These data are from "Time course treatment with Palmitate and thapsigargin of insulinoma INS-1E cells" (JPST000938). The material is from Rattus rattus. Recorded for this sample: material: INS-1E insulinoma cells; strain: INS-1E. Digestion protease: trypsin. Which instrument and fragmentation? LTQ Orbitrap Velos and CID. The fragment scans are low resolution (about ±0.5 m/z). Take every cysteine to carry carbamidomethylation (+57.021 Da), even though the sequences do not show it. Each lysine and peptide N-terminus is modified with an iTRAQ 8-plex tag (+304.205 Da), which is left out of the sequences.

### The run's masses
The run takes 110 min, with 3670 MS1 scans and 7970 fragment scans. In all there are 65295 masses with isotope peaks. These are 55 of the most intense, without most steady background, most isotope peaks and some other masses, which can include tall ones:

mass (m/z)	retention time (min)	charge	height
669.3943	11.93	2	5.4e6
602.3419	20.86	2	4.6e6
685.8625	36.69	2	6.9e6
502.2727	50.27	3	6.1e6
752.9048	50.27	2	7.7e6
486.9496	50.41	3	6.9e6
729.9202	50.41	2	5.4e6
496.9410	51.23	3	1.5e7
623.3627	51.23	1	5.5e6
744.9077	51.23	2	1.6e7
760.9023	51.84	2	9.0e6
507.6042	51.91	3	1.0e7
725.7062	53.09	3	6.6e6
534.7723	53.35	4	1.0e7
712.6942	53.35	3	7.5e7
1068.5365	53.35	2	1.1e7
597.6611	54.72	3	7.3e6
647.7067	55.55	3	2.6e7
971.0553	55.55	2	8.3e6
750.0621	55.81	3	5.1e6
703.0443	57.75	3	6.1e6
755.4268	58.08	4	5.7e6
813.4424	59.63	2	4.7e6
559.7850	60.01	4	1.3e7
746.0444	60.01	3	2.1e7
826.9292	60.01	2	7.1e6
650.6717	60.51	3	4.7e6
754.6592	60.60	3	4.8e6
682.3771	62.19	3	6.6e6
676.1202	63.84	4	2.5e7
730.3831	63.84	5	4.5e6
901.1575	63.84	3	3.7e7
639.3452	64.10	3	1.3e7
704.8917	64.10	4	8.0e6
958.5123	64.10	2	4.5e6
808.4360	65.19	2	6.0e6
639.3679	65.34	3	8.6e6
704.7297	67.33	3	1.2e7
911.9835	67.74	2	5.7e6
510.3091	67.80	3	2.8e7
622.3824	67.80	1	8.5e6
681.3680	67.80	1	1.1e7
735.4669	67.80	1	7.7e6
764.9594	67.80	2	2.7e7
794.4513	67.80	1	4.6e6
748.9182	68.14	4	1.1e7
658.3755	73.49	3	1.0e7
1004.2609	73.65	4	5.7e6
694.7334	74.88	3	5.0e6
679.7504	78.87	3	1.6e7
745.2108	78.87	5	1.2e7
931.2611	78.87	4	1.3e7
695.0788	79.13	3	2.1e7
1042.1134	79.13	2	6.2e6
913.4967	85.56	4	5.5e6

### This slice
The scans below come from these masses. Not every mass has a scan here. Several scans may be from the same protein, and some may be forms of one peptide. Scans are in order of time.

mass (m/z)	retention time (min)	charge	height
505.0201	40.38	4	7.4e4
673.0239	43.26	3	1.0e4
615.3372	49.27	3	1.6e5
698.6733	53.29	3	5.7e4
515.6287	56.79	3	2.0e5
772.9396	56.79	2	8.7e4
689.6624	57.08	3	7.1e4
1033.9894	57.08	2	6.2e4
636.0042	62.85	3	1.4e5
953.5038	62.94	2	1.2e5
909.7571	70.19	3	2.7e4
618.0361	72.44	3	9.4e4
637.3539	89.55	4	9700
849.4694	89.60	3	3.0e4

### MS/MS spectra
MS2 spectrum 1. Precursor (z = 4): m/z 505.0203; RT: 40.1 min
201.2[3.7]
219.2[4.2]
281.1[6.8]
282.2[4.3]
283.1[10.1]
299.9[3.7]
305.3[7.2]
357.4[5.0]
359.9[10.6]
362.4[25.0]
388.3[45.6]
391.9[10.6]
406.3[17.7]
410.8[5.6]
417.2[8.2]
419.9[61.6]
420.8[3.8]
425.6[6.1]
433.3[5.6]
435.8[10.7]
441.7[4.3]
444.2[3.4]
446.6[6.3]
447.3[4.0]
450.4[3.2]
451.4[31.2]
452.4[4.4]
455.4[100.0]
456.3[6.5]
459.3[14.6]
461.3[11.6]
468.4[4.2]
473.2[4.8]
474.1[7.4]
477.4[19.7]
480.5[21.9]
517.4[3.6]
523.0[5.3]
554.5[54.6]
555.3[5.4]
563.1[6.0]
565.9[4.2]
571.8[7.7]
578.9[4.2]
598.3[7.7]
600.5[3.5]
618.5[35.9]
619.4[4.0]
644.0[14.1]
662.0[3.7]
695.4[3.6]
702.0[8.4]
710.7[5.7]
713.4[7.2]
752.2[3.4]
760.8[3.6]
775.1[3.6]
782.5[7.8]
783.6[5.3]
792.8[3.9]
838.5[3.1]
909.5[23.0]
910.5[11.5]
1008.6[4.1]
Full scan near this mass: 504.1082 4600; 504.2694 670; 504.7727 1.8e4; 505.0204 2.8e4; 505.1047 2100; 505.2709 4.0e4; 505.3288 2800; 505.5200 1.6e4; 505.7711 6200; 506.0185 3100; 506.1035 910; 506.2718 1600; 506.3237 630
Sequence: RFDDAVVQS[Dehydrated]DM[Oxidation]K
Conf.: 0.70
Also possible: RFDDAVVQSD[Dehydrated]M[Oxidation]K (0.20)
Source protein: Heat shock cognate 71 kDa protein (Hspa8, P63018, Rattus norvegicus)
Fragment annotation, taking the likeliest candidate:
201.2[3.7] [n/a]
219.2[4.2] [n/a]
281.1[6.8] [n/a]
282.2[4.3] [n/a]
283.1[10.1] [n/a]
299.9[3.7] [n/a]
305.3[7.2] [n/a]
357.4[5.0] [n/a]
359.9[10.6] [n/a]
362.4[25.0] [b3²⁺]
388.3[45.6] [n/a]
391.9[10.6] [y4²⁺]
406.3[17.7] [n/a]
410.8[5.6] [n/a]
417.2[8.2] [n/a]
419.9[61.6] [b4²⁺]
420.8[3.8] [n/a]
425.6[6.1] [n/a]
433.3[5.6] [n/a]
435.8[10.7] [n/a]
441.7[4.3] [n/a]
444.2[3.4] [n/a]
446.6[6.3] [n/a]
447.3[4.0] [n/a]
450.4[3.2] [n/a]
451.4[31.2] [y1]
452.4[4.4] [y1 13C]
455.4[100.0] [b5²⁺]
456.3[6.5] [n/a]
459.3[14.6] [n/a]
461.3[11.6] [b1]
468.4[4.2] [n/a]
473.2[4.8] [n/a]
474.1[7.4] [n/a]
477.4[19.7] [n/a]
480.5[21.9] [n/a]
517.4[3.6] [n/a]
523.0[5.3] [n/a]
554.5[54.6] [b7²⁺]
555.3[5.4] [n/a]
563.1[6.0] [n/a]
565.9[4.2] [n/a]
571.8[7.7] [n/a]
578.9[4.2] [n/a]
598.3[7.7] [y2]
600.5[3.5] [n/a]
618.5[35.9] [b8²⁺]
619.4[4.0] [n/a]
644.0[14.1] [b9-H2O²⁺]
662.0[3.7] [n/a]
695.4[3.6] [n/a]
702.0[8.4] [n/a]
710.7[5.7] [n/a]
713.4[7.2] [y3]
752.2[3.4] [n/a]
760.8[3.6] [n/a]
775.1[3.6] [n/a]
782.5[7.8] [y4]
783.6[5.3] [n/a]
792.8[3.9] [n/a]
838.5[3.1] [b4]
909.5[23.0] [b5]
910.5[11.5] [y5]
1008.6[4.1] [b6]

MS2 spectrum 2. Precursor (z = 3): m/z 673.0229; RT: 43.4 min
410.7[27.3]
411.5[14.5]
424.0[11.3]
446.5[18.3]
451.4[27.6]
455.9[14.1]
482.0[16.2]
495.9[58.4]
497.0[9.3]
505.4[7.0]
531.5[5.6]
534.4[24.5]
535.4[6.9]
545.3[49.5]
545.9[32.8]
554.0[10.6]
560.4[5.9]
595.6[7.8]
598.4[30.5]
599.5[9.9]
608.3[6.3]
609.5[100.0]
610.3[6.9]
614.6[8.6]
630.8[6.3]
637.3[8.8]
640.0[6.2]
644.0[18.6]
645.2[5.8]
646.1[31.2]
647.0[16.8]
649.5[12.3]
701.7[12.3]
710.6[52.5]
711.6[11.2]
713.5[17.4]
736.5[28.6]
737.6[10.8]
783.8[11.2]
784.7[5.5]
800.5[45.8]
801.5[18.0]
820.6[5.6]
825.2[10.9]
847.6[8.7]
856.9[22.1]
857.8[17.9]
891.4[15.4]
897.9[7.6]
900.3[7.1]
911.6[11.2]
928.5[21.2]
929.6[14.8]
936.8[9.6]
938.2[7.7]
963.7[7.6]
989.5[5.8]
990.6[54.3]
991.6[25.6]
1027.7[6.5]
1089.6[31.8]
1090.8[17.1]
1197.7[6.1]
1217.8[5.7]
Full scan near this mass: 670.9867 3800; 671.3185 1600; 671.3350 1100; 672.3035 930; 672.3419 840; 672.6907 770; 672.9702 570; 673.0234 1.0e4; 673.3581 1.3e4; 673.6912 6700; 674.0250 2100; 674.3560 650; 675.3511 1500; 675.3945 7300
Sequence: RFD[Dehydrated]DAVVQSDM[Oxidation]K
Conf.: 0.45
Also possible: RFDD[Dehydrated]AVVQSDM[Oxidation]K (0.45)
Source protein: Heat shock cognate 71 kDa protein (Hspa8, P63018, Rattus norvegicus)
Fragment annotation, taking the likeliest candidate:
410.7[27.3] [b4²⁺]
411.5[14.5] [n/a]
424.0[11.3] [n/a]
446.5[18.3] [b5²⁺]
451.4[27.6] [y1]
455.9[14.1] [n/a]
482.0[16.2] [n/a]
495.9[58.4] [b6²⁺]
497.0[9.3] [n/a]
505.4[7.0] [y6-H2O²⁺]
531.5[5.6] [n/a]
534.4[24.5] [n/a]
535.4[6.9] [n/a]
545.3[49.5] [b7²⁺]
545.9[32.8] [n/a]
554.0[10.6] [n/a]
560.4[5.9] [n/a]
595.6[7.8] [n/a]
598.4[30.5] [y2]
599.5[9.9] [n/a]
608.3[6.3] [n/a]
609.5[100.0] [b8²⁺]
610.3[6.9] [n/a]
614.6[8.6] [n/a]
630.8[6.3] [n/a]
637.3[8.8] [n/a]
640.0[6.2] [n/a]
644.0[18.6] [b9-H2O²⁺]
645.2[5.8] [n/a]
646.1[31.2] [n/a]
647.0[16.8] [n/a]
649.5[12.3] [n/a]
701.7[12.3] [n/a]
710.6[52.5] [b10²⁺]
711.6[11.2] [n/a]
713.5[17.4] [y3]
736.5[28.6] [n/a]
737.6[10.8] [n/a]
783.8[11.2] [b11²⁺]
784.7[5.5] [n/a]
800.5[45.8] [y4]
801.5[18.0] [y4 13C]
820.6[5.6] [b4]
825.2[10.9] [n/a]
847.6[8.7] [n/a]
856.9[22.1] [n/a]
857.8[17.9] [n/a]
891.4[15.4] [b5]
897.9[7.6] [n/a]
900.3[7.1] [n/a]
911.6[11.2] [n/a]
928.5[21.2] [y5]
929.6[14.8] [y5 13C]
936.8[9.6] [n/a]
938.2[7.7] [n/a]
963.7[7.6] [n/a]
989.5[5.8] [n/a]
990.6[54.3] [b6]
991.6[25.6] [b6 13C]
1027.7[6.5] [y6]
1089.6[31.8] [b7]
1090.8[17.1] [b7 13C]
1197.7[6.1] [y8]
1217.8[5.7] [b8]

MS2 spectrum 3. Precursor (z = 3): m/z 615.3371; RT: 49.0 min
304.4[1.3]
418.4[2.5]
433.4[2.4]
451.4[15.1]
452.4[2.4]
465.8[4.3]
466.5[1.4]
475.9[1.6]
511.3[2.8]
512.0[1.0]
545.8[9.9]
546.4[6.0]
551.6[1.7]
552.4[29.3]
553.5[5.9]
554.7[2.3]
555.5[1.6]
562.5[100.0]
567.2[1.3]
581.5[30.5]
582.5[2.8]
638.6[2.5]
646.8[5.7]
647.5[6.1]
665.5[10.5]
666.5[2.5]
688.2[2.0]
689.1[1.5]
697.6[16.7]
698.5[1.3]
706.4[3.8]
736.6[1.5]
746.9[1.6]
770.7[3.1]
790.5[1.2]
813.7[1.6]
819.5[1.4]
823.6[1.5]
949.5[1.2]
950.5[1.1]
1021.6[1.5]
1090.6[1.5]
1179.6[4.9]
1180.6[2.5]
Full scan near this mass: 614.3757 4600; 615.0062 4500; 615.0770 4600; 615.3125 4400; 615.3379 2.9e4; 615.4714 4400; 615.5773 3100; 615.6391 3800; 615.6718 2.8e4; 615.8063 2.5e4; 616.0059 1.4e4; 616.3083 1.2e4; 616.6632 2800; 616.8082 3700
Sequence: QLDECASAITK
Conf.: 0.99
Source protein: Structural maintenance of chromosomes protein (Smc4, A0A8I5ZMN6, Rattus norvegicus)
Fragment annotation:
304.4[1.3] [n/a]
418.4[2.5] [n/a]
433.4[2.4] [n/a]
451.4[15.1] [y1]
452.4[2.4] [y1 13C]
465.8[4.3] [n/a]
466.5[1.4] [n/a]
475.9[1.6] [n/a]
511.3[2.8] [b6²⁺]
512.0[1.0] [n/a]
545.8[9.9] [b7-H2O²⁺]
546.4[6.0] [b2]
551.6[1.7] [n/a]
552.4[29.3] [y2]
553.5[5.9] [y2 13C]
554.7[2.3] [n/a]
555.5[1.6] [n/a]
562.5[100.0] [n/a]
567.2[1.3] [n/a]
581.5[30.5] [b8-H2O²⁺]
582.5[2.8] [n/a]
638.6[2.5] [n/a]
646.8[5.7] [b9²⁺]
647.5[6.1] [y3-H2O]
665.5[10.5] [y3]
666.5[2.5] [y3 13C]
688.2[2.0] [n/a]
689.1[1.5] [n/a]
697.6[16.7] [b10²⁺ or y10-H2O²⁺]
698.5[1.3] [n/a]
706.4[3.8] [y10²⁺]
736.6[1.5] [n/a]
746.9[1.6] [n/a]
770.7[3.1] [n/a]
790.5[1.2] [b4]
813.7[1.6] [n/a]
819.5[1.4] [n/a]
823.6[1.5] [y5]
949.5[1.2] [n/a]
950.5[1.1] [n/a]
1021.6[1.5] [b6]
1090.6[1.5] [n/a]
1179.6[4.9] [b8]
1180.6[2.5] [b8 13C]

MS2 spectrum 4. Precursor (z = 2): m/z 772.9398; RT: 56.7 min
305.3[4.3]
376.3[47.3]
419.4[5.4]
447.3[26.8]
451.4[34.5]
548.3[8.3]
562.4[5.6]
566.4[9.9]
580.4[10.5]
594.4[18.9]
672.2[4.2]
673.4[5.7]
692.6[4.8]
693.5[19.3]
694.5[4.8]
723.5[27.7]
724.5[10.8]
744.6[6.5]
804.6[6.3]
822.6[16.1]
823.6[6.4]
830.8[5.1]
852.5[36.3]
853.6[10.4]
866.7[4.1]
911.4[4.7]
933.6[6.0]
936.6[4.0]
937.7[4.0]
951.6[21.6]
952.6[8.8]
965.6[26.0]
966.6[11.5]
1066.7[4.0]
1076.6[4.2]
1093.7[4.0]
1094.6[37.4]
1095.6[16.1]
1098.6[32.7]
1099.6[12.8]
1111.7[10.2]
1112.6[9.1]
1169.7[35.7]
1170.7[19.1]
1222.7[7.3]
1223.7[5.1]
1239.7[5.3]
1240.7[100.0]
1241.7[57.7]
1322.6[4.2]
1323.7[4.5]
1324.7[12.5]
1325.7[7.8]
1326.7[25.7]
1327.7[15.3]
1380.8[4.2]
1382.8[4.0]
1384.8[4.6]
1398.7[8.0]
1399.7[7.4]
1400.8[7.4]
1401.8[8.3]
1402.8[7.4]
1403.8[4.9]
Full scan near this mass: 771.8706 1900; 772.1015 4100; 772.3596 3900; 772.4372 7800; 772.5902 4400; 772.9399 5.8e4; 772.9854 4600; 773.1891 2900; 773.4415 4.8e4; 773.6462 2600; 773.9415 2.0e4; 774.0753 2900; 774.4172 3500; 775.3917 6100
Sequence: AAFEELEK
Conf.: 0.99
Source protein: Golgin subfamily A member 4 (Golga4, Q5U4E6, Rattus norvegicus)
Fragment annotation:
305.3[4.3] [n/a]
376.3[47.3] [b1]
419.4[5.4] [a2]
447.3[26.8] [b2]
451.4[34.5] [y1]
548.3[8.3] [n/a]
562.4[5.6] [y2-H2O]
566.4[9.9] [a3]
580.4[10.5] [y2]
594.4[18.9] [b3]
672.2[4.2] [n/a]
673.4[5.7] [n/a]
692.6[4.8] [n/a]
693.5[19.3] [y3]
694.5[4.8] [y3 13C]
723.5[27.7] [b4]
724.5[10.8] [b4 13C]
744.6[6.5] [n/a]
804.6[6.3] [y4-H2O]
822.6[16.1] [y4]
823.6[6.4] [y4 13C]
830.8[5.1] [n/a]
852.5[36.3] [b5]
853.6[10.4] [b5 13C]
866.7[4.1] [n/a]
911.4[4.7] [n/a]
933.6[6.0] [y5-H2O]
936.6[4.0] [n/a]
937.7[4.0] [n/a]
951.6[21.6] [y5]
952.6[8.8] [y5 13C]
965.6[26.0] [b6]
966.6[11.5] [b6 13C]
1066.7[4.0] [a7]
1076.6[4.2] [b7-H2O]
1093.7[4.0] [n/a]
1094.6[37.4] [b7]
1095.6[16.1] [b7 13C]
1098.6[32.7] [y6]
1099.6[12.8] [y6 13C]
1111.7[10.2] [n/a]
1112.6[9.1] [n/a]
1169.7[35.7] [y7]
1170.7[19.1] [y7 13C]
1222.7[7.3] [n/a]
1223.7[5.1] [n/a]
1239.7[5.3] [n/a]
1240.7[100.0] [n/a]
1241.7[57.7] [n/a]
1322.6[4.2] [n/a]
1323.7[4.5] [n/a]
1324.7[12.5] [n/a]
1325.7[7.8] [n/a]
1326.7[25.7] [n/a]
1327.7[15.3] [n/a]
1380.8[4.2] [n/a]
1382.8[4.0] [n/a]
1384.8[4.6] [n/a]
1398.7[8.0] [n/a]
1399.7[7.4] [n/a]
1400.8[7.4] [n/a]
1401.8[8.3] [n/a]
1402.8[7.4] [n/a]
1403.8[4.9] [n/a]

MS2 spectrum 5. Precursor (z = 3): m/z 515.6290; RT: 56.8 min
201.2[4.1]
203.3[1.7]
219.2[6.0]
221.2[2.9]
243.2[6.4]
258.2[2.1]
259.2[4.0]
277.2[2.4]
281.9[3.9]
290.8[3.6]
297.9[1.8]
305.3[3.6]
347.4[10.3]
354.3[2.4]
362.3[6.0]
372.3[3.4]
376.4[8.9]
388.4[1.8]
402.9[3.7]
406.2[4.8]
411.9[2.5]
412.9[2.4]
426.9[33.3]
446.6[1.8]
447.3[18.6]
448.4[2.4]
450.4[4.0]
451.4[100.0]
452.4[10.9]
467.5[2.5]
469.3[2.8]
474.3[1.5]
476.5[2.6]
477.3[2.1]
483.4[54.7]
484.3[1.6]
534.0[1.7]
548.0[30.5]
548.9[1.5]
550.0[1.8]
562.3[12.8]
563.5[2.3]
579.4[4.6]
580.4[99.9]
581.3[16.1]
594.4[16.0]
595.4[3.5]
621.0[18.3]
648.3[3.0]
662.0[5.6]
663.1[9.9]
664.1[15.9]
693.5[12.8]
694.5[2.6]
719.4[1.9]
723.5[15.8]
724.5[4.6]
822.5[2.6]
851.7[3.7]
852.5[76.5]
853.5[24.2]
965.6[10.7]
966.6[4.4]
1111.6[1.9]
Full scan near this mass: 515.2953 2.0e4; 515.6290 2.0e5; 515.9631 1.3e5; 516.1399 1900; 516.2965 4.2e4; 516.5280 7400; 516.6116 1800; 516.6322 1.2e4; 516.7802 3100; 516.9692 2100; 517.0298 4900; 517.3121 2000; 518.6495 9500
The same neutral mass as scan 4, in a different charge state and at about the same time. The peaks in common include that scan's b3, b4, b5, b6, y1, y2, y3 and y4.
Sequence: AAFEELEK
Conf.: 0.99
Source protein: Golgin subfamily A member 4 (Golga4, Q5U4E6, Rattus norvegicus)
Fragment annotation:
201.2[4.1] [n/a]
203.3[1.7] [n/a]
219.2[6.0] [n/a]
221.2[2.9] [n/a]
243.2[6.4] [n/a]
258.2[2.1] [n/a]
259.2[4.0] [n/a]
277.2[2.4] [n/a]
281.9[3.9] [n/a]
290.8[3.6] [y2²⁺]
297.9[1.8] [n/a]
305.3[3.6] [n/a]
347.4[10.3] [y3²⁺]
354.3[2.4] [n/a]
362.3[6.0] [b4²⁺]
372.3[3.4] [n/a]
376.4[8.9] [b1]
388.4[1.8] [n/a]
402.9[3.7] [n/a]
406.2[4.8] [n/a]
411.9[2.5] [y4²⁺]
412.9[2.4] [n/a]
426.9[33.3] [b5²⁺]
446.6[1.8] [n/a]
447.3[18.6] [b2]
448.4[2.4] [b2 13C]
450.4[4.0] [n/a]
451.4[100.0] [y1]
452.4[10.9] [y1 13C]
467.5[2.5] [n/a]
469.3[2.8] [n/a]
474.3[1.5] [n/a]
476.5[2.6] [y5²⁺]
477.3[2.1] [n/a]
483.4[54.7] [b6²⁺]
484.3[1.6] [n/a]
534.0[1.7] [n/a]
548.0[30.5] [b7²⁺]
548.9[1.5] [n/a]
550.0[1.8] [n/a]
562.3[12.8] [y2-H2O]
563.5[2.3] [n/a]
579.4[4.6] [n/a]
580.4[99.9] [y2]
581.3[16.1] [y2 13C]
594.4[16.0] [b3]
595.4[3.5] [b3 13C]
621.0[18.3] [n/a]
648.3[3.0] [n/a]
662.0[5.6] [n/a]
663.1[9.9] [n/a]
664.1[15.9] [n/a]
693.5[12.8] [y3]
694.5[2.6] [y3 13C]
719.4[1.9] [n/a]
723.5[15.8] [b4]
724.5[4.6] [b4 13C]
822.5[2.6] [y4]
851.7[3.7] [n/a]
852.5[76.5] [b5]
853.5[24.2] [b5 13C]
965.6[10.7] [b6]
966.6[4.4] [b6 13C]
1111.6[1.9] [n/a]

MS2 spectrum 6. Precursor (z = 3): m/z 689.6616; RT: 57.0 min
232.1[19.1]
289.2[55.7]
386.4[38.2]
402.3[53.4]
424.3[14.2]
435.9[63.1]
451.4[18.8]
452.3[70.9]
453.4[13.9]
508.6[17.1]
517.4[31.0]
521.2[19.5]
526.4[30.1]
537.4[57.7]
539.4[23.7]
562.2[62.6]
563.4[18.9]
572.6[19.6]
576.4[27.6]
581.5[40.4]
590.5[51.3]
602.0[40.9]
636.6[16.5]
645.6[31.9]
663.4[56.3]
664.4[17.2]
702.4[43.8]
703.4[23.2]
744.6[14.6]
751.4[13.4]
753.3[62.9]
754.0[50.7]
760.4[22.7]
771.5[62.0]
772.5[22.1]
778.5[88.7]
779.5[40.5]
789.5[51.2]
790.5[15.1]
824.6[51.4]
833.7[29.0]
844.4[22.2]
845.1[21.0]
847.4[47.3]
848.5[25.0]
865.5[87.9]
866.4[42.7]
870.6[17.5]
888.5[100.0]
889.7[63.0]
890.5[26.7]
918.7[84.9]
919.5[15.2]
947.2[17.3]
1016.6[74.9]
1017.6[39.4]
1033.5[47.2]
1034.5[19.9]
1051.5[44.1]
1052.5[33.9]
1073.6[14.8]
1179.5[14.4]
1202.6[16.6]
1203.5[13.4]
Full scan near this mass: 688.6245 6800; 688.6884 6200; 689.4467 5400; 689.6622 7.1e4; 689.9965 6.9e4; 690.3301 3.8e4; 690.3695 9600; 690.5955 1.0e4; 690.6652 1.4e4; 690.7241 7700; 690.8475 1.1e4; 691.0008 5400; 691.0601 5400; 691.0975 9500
Sequence: FSYSVQGESDTCLGGR
Conf.: 0.99
Source protein: BRCA2 and CDKN1A interacting protein (Bccip, D3ZB65, Rattus norvegicus)
Fragment annotation:
232.1[19.1] [y2]
289.2[55.7] [y3]
386.4[38.2] [n/a]
402.3[53.4] [y4]
424.3[14.2] [a1]
435.9[63.1] [n/a]
451.4[18.8] [n/a]
452.3[70.9] [b1]
453.4[13.9] [b1 13C]
508.6[17.1] [n/a]
517.4[31.0] [n/a]
521.2[19.5] [n/a]
526.4[30.1] [y10²⁺]
537.4[57.7] [n/a]
539.4[23.7] [b2]
562.2[62.6] [y5]
563.4[18.9] [y5 13C]
572.6[19.6] [n/a]
576.4[27.6] [n/a]
581.5[40.4] [n/a]
590.5[51.3] [y11²⁺]
602.0[40.9] [b8²⁺]
636.6[16.5] [b9-H2O²⁺]
645.6[31.9] [b9²⁺]
663.4[56.3] [y6]
664.4[17.2] [y6 13C]
702.4[43.8] [b3]
703.4[23.2] [b3 13C]
744.6[14.6] [b11-H2O²⁺]
751.4[13.4] [n/a]
753.3[62.9] [b11²⁺]
754.0[50.7] [n/a]
760.4[22.7] [y7-H2O]
771.5[62.0] [b4-H2O]
772.5[22.1] [b4-H2O 13C]
778.5[88.7] [y7]
779.5[40.5] [y7 13C]
789.5[51.2] [b4]
790.5[15.1] [b4 13C]
824.6[51.4] [b12-H2O²⁺]
833.7[29.0] [b12²⁺]
844.4[22.2] [n/a]
845.1[21.0] [n/a]
847.4[47.3] [n/a]
848.5[25.0] [n/a]
865.5[87.9] [y8]
866.4[42.7] [y8 13C]
870.6[17.5] [b5-H2O]
888.5[100.0] [b5]
889.7[63.0] [b5 13C]
890.5[26.7] [n/a]
918.7[84.9] [b14²⁺]
919.5[15.2] [n/a]
947.2[17.3] [b15²⁺]
1016.6[74.9] [b6]
1017.6[39.4] [b6 13C]
1033.5[47.2] [n/a]
1034.5[19.9] [n/a]
1051.5[44.1] [y10]
1052.5[33.9] [y10 13C]
1073.6[14.8] [b7]
1179.5[14.4] [y11]
1202.6[16.6] [b8]
1203.5[13.4] [b8 13C]

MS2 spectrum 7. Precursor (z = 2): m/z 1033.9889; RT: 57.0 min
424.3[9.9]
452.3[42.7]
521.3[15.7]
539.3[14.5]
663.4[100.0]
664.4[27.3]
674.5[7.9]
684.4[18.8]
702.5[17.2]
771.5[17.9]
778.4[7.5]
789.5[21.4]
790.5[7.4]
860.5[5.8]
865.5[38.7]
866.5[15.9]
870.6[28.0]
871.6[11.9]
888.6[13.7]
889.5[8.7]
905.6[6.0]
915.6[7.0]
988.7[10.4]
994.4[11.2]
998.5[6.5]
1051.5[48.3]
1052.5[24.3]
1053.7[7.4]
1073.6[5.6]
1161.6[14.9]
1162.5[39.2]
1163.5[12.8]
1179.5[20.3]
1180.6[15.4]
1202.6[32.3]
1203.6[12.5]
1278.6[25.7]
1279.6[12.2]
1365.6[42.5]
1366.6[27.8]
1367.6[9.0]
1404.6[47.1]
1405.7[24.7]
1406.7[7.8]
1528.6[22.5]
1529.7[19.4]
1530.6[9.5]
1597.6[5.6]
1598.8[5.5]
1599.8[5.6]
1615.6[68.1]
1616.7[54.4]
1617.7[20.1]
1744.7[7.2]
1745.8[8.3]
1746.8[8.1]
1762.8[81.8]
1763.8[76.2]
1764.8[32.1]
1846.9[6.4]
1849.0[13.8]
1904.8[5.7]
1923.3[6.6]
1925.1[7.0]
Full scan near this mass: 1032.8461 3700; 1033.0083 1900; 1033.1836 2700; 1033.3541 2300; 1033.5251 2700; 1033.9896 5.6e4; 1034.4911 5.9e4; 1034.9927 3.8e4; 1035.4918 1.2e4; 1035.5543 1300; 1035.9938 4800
Same neutral mass as scan 6, in a different charge state and at about the same time. Shared peaks include scan 6's b5, b7, b8, y6, y7, y8, y10 and y11.
Sequence: FSYSVQGESDTCLGGR
Conf.: 0.99
Source protein: BRCA2 and CDKN1A interacting protein (Bccip, D3ZB65, Rattus norvegicus)
Fragment annotation:
424.3[9.9] [a1]
452.3[42.7] [b1]
521.3[15.7] [b2-H2O]
539.3[14.5] [b2]
663.4[100.0] [y6]
664.4[27.3] [y6 13C]
674.5[7.9] [n/a]
684.4[18.8] [b3-H2O]
702.5[17.2] [b3]
771.5[17.9] [b4-H2O]
778.4[7.5] [y7]
789.5[21.4] [b4]
790.5[7.4] [b4 13C]
860.5[5.8] [a5]
865.5[38.7] [y8]
866.5[15.9] [y8 13C]
870.6[28.0] [b5-H2O]
871.6[11.9] [b5-H2O 13C]
888.6[13.7] [b5]
889.5[8.7] [b5 13C]
905.6[6.0] [n/a]
915.6[7.0] [n/a]
988.7[10.4] [a6]
994.4[11.2] [y9]
998.5[6.5] [b6-H2O]
1051.5[48.3] [y10]
1052.5[24.3] [y10 13C]
1053.7[7.4] [n/a]
1073.6[5.6] [b7]
1161.6[14.9] [y11-H2O]
1162.5[39.2] [y11-NH3]
1163.5[12.8] [y11-NH3 13C]
1179.5[20.3] [y11]
1180.6[15.4] [y11 13C]
1202.6[32.3] [b8]
1203.6[12.5] [b8 13C]
1278.6[25.7] [y12]
1279.6[12.2] [y12 13C]
1365.6[42.5] [y13]
1366.6[27.8] [y13 13C]
1367.6[9.0] [n/a]
1404.6[47.1] [b10]
1405.7[24.7] [b10 13C]
1406.7[7.8] [n/a]
1528.6[22.5] [y14]
1529.7[19.4] [y14 13C]
1530.6[9.5] [n/a]
1597.6[5.6] [y15-H2O]
1598.8[5.5] [y15-H2O 13C]
1599.8[5.6] [n/a]
1615.6[68.1] [y15]
1616.7[54.4] [y15 13C]
1617.7[20.1] [n/a]
1744.7[7.2] [n/a]
1745.8[8.3] [n/a]
1746.8[8.1] [n/a]
1762.8[81.8] [n/a]
1763.8[76.2] [n/a]
1764.8[32.1] [n/a]
1846.9[6.4] [n/a]
1849.0[13.8] [n/a]
1904.8[5.7] [n/a]
1923.3[6.6] [n/a]
1925.1[7.0] [n/a]

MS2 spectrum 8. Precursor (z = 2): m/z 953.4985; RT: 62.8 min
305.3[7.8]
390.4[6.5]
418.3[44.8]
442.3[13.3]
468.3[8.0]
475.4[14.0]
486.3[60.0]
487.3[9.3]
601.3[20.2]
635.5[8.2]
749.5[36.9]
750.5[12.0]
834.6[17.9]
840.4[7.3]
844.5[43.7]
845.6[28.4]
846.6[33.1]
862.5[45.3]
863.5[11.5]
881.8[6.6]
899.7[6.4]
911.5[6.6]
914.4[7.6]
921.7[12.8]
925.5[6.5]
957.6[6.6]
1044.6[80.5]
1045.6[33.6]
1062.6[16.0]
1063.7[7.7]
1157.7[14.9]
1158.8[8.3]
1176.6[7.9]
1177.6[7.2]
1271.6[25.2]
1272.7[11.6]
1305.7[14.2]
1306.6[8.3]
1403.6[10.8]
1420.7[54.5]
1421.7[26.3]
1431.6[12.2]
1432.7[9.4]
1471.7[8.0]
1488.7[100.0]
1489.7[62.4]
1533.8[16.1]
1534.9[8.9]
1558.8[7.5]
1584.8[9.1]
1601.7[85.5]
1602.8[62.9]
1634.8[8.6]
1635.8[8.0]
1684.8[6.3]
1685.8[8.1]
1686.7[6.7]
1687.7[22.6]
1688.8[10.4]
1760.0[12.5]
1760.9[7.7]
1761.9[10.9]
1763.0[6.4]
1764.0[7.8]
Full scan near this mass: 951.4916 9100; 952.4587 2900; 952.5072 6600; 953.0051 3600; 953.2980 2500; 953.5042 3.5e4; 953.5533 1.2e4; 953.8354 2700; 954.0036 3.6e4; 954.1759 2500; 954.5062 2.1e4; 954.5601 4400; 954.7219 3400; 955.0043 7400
Sequence: LGCNISINEDITPR
Conf.: 0.99
Source protein: AMSH-like protease (Stambpl1, M0RA63, Rattus norvegicus)
Fragment annotation:
305.3[7.8] [n/a]
390.4[6.5] [a1]
418.3[44.8] [b1]
442.3[13.3] [n/a]
468.3[8.0] [y4-H2O]
475.4[14.0] [b2]
486.3[60.0] [y4]
487.3[9.3] [y4 13C]
601.3[20.2] [y5]
635.5[8.2] [b3]
749.5[36.9] [b4]
750.5[12.0] [b4 13C]
834.6[17.9] [a5]
840.4[7.3] [n/a]
844.5[43.7] [y7]
845.6[28.4] [n/a]
846.6[33.1] [n/a]
862.5[45.3] [b5]
863.5[11.5] [b5 13C]
881.8[6.6] [n/a]
899.7[6.4] [n/a]
911.5[6.6] [n/a]
914.4[7.6] [n/a]
921.7[12.8] [n/a]
925.5[6.5] [n/a]
957.6[6.6] [y8]
1044.6[80.5] [y9]
1045.6[33.6] [y9 13C]
1062.6[16.0] [b7]
1063.7[7.7] [b7 13C]
1157.7[14.9] [y10]
1158.8[8.3] [y10 13C]
1176.6[7.9] [b8]
1177.6[7.2] [b8 13C]
1271.6[25.2] [y11]
1272.7[11.6] [y11 13C]
1305.7[14.2] [b9]
1306.6[8.3] [b9 13C]
1403.6[10.8] [b10-NH3]
1420.7[54.5] [b10]
1421.7[26.3] [b10 13C]
1431.6[12.2] [y12]
1432.7[9.4] [y12 13C]
1471.7[8.0] [y13-NH3]
1488.7[100.0] [y13]
1489.7[62.4] [y13 13C]
1533.8[16.1] [b11]
1534.9[8.9] [b11 13C]
1558.8[7.5] [n/a]
1584.8[9.1] [n/a]
1601.7[85.5] [n/a]
1602.8[62.9] [n/a]
1634.8[8.6] [b12]
1635.8[8.0] [b12 13C]
1684.8[6.3] [n/a]
1685.8[8.1] [n/a]
1686.7[6.7] [n/a]
1687.7[22.6] [n/a]
1688.8[10.4] [n/a]
1760.0[12.5] [n/a]
1760.9[7.7] [n/a]
1761.9[10.9] [n/a]
1763.0[6.4] [n/a]
1764.0[7.8] [n/a]

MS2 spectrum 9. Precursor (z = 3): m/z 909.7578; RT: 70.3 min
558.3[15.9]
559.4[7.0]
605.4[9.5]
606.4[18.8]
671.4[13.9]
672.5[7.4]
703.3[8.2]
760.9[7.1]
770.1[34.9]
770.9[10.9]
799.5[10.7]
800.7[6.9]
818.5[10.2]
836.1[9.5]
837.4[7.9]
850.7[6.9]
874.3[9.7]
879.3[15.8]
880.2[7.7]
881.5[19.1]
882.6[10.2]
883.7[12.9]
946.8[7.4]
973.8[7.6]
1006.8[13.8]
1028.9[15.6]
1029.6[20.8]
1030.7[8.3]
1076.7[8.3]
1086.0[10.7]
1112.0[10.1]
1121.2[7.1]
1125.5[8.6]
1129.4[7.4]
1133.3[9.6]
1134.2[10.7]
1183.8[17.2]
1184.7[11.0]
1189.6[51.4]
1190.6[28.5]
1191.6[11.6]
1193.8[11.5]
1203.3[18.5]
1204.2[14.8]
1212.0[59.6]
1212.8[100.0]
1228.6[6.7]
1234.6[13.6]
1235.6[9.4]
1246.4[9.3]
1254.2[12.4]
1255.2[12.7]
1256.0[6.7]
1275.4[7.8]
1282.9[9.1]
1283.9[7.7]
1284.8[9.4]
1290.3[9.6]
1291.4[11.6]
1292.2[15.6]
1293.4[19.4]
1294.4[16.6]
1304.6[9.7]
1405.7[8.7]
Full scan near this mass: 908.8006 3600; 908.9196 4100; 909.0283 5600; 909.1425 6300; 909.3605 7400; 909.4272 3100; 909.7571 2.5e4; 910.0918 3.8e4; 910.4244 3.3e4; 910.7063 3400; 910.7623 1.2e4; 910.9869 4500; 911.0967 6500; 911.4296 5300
Sequence: unidentified

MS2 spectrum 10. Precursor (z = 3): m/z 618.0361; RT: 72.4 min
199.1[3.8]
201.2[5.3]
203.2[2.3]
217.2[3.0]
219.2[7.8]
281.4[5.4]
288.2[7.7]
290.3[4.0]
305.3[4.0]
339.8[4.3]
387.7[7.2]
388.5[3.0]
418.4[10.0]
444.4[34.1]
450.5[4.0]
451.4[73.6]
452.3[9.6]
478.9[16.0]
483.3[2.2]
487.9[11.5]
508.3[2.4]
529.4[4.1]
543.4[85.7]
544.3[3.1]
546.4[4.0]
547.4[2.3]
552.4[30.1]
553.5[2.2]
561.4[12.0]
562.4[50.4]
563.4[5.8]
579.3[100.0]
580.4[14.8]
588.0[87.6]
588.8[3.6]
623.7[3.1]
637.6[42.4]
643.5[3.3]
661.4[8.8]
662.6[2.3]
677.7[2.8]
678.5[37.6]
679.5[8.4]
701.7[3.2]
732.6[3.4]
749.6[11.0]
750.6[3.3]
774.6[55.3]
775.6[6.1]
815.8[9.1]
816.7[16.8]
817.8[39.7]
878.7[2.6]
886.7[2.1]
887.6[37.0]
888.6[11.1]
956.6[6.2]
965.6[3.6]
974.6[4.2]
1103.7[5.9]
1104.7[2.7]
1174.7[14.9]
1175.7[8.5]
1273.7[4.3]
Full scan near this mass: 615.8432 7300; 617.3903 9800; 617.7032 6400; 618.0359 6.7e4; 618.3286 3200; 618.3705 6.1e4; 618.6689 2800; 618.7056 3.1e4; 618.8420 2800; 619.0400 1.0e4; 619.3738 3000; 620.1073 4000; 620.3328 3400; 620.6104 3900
Sequence: LGADLLSEAVQK
Conf.: 0.99
Source protein: Probable ATP-dependent RNA helicase DDX59 (Ddx59, Q66HG7, Rattus norvegicus)
Fragment annotation:
199.1[3.8] [n/a]
201.2[5.3] [n/a]
203.2[2.3] [n/a]
217.2[3.0] [n/a]
219.2[7.8] [n/a]
281.4[5.4] [n/a]
288.2[7.7] [n/a]
290.3[4.0] [y2²⁺]
305.3[4.0] [n/a]
339.8[4.3] [y3²⁺]
387.7[7.2] [n/a]
388.5[3.0] [n/a]
418.4[10.0] [b1]
444.4[34.1] [b6²⁺]
450.5[4.0] [n/a]
451.4[73.6] [y1]
452.3[9.6] [y1 13C]
478.9[16.0] [b7-H2O²⁺]
483.3[2.2] [y6²⁺]
487.9[11.5] [b7²⁺]
508.3[2.4] [n/a]
529.4[4.1] [n/a]
543.4[85.7] [b8-H2O²⁺]
544.3[3.1] [n/a]
546.4[4.0] [b3]
547.4[2.3] [n/a]
552.4[30.1] [b8²⁺]
553.5[2.2] [n/a]
561.4[12.0] [y2-H2O]
562.4[50.4] [y2-NH3]
563.4[5.8] [y2-NH3 13C]
579.3[100.0] [y2]
580.4[14.8] [y2 13C]
588.0[87.6] [b9²⁺]
588.8[3.6] [n/a]
623.7[3.1] [n/a]
637.6[42.4] [b10²⁺]
643.5[3.3] [b4-H2O]
661.4[8.8] [b4]
662.6[2.3] [b4 13C]
677.7[2.8] [n/a]
678.5[37.6] [y3]
679.5[8.4] [y3 13C]
701.7[3.2] [n/a]
732.6[3.4] [y4-NH3]
749.6[11.0] [y4]
750.6[3.3] [y4 13C]
774.6[55.3] [b5]
775.6[6.1] [b5 13C]
815.8[9.1] [n/a]
816.7[16.8] [n/a]
817.8[39.7] [n/a]
878.7[2.6] [y5]
886.7[2.1] [n/a]
887.6[37.0] [b6]
888.6[11.1] [b6 13C]
956.6[6.2] [b7-H2O]
965.6[3.6] [y6]
974.6[4.2] [b7]
1103.7[5.9] [b8]
1104.7[2.7] [b8 13C]
1174.7[14.9] [b9]
1175.7[8.5] [b9 13C]
1273.7[4.3] [b10]

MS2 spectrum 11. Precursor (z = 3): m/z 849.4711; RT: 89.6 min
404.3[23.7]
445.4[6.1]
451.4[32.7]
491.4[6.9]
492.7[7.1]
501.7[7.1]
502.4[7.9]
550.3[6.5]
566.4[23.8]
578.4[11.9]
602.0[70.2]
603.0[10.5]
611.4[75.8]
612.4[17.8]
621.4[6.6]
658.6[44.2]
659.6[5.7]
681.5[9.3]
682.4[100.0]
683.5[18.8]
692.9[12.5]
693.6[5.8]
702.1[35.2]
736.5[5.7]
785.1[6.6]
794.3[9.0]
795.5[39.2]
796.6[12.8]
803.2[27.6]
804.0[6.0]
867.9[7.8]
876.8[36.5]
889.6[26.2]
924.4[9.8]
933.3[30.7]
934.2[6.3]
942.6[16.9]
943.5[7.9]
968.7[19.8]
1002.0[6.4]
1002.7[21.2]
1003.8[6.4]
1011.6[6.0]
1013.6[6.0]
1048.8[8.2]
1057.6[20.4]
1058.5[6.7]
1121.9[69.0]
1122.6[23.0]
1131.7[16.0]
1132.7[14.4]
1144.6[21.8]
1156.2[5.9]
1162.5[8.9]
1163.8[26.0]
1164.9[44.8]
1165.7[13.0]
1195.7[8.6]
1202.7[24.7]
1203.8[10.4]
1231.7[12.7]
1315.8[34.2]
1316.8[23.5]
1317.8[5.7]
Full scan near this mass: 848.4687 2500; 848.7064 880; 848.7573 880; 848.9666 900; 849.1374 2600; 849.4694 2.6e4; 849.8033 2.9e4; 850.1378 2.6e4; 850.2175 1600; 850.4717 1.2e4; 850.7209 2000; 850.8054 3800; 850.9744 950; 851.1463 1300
Sequence: VSSPTLLEALSSDFLACK
Conf.: 0.99
Source protein: E3 ubiquitin-protein ligase TRIM56 (Trim56, A6J044, Rattus norvegicus)
Fragment annotation:
404.3[23.7] [b1]
445.4[6.1] [n/a]
451.4[32.7] [y1]
491.4[6.9] [b2]
492.7[7.1] [n/a]
501.7[7.1] [n/a]
502.4[7.9] [n/a]
550.3[6.5] [n/a]
566.4[23.8] [b8²⁺]
578.4[11.9] [b3]
602.0[70.2] [b9²⁺]
603.0[10.5] [n/a]
611.4[75.8] [y2]
612.4[17.8] [y2 13C]
621.4[6.6] [n/a]
658.6[44.2] [b10²⁺]
659.6[5.7] [n/a]
681.5[9.3] [n/a]
682.4[100.0] [y3]
683.5[18.8] [y3 13C]
692.9[12.5] [n/a]
693.6[5.8] [n/a]
702.1[35.2] [b11²⁺]
736.5[5.7] [b12-H2O²⁺]
785.1[6.6] [n/a]
794.3[9.0] [n/a]
795.5[39.2] [y4]
796.6[12.8] [y4 13C]
803.2[27.6] [b13²⁺]
804.0[6.0] [n/a]
867.9[7.8] [n/a]
876.8[36.5] [b14²⁺]
889.6[26.2] [b6]
924.4[9.8] [n/a]
933.3[30.7] [b15²⁺]
934.2[6.3] [n/a]
942.6[16.9] [y5]
943.5[7.9] [y5 13C]
968.7[19.8] [b16²⁺]
1002.0[6.4] [n/a]
1002.7[21.2] [b7]
1003.8[6.4] [b7 13C]
1011.6[6.0] [n/a]
1013.6[6.0] [n/a]
1048.8[8.2] [b17²⁺]
1057.6[20.4] [y6]
1058.5[6.7] [y6 13C]
1121.9[69.0] [n/a]
1122.6[23.0] [n/a]
1131.7[16.0] [b8]
1132.7[14.4] [b8 13C]
1144.6[21.8] [y7]
1156.2[5.9] [n/a]
1162.5[8.9] [n/a]
1163.8[26.0] [n/a]
1164.9[44.8] [n/a]
1165.7[13.0] [n/a]
1195.7[8.6] [n/a]
1202.7[24.7] [b9]
1203.8[10.4] [b9 13C]
1231.7[12.7] [y8]
1315.8[34.2] [b10]
1316.8[23.5] [b10 13C]
1317.8[5.7] [n/a]

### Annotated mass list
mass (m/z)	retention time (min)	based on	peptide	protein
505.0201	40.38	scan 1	RFDDAVVQS[Dehydrated]DM[Oxidation]K (site uncertain)	Hspa8
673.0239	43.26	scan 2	RFD[Dehydrated]DAVVQSDM[Oxidation]K (site uncertain)	Hspa8
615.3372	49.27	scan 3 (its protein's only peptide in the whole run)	QLDECASAITK	Smc4 (rests on one peptide)
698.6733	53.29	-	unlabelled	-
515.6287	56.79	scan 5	AAFEELEK	Golga4
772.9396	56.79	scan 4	AAFEELEK	Golga4
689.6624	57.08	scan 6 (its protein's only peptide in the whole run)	FSYSVQGESDTCLGGR	Bccip (rests on one peptide)
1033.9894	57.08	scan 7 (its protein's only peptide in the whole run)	FSYSVQGESDTCLGGR	Bccip (rests on one peptide)
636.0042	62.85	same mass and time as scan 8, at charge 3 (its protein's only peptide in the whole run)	LGCNISINEDITPR	Stambpl1 (rests on one peptide)
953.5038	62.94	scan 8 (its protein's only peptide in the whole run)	LGCNISINEDITPR	Stambpl1 (rests on one peptide)
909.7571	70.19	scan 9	unlabelled	-
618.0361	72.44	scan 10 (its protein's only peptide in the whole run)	LGADLLSEAVQK	Ddx59 (rests on one peptide)
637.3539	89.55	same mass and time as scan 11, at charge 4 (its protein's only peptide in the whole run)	VSSPTLLEALSSDFLACK	Trim56 (rests on one peptide)
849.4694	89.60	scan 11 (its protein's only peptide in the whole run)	VSSPTLLEALSSDFLACK	Trim56 (rests on one peptide)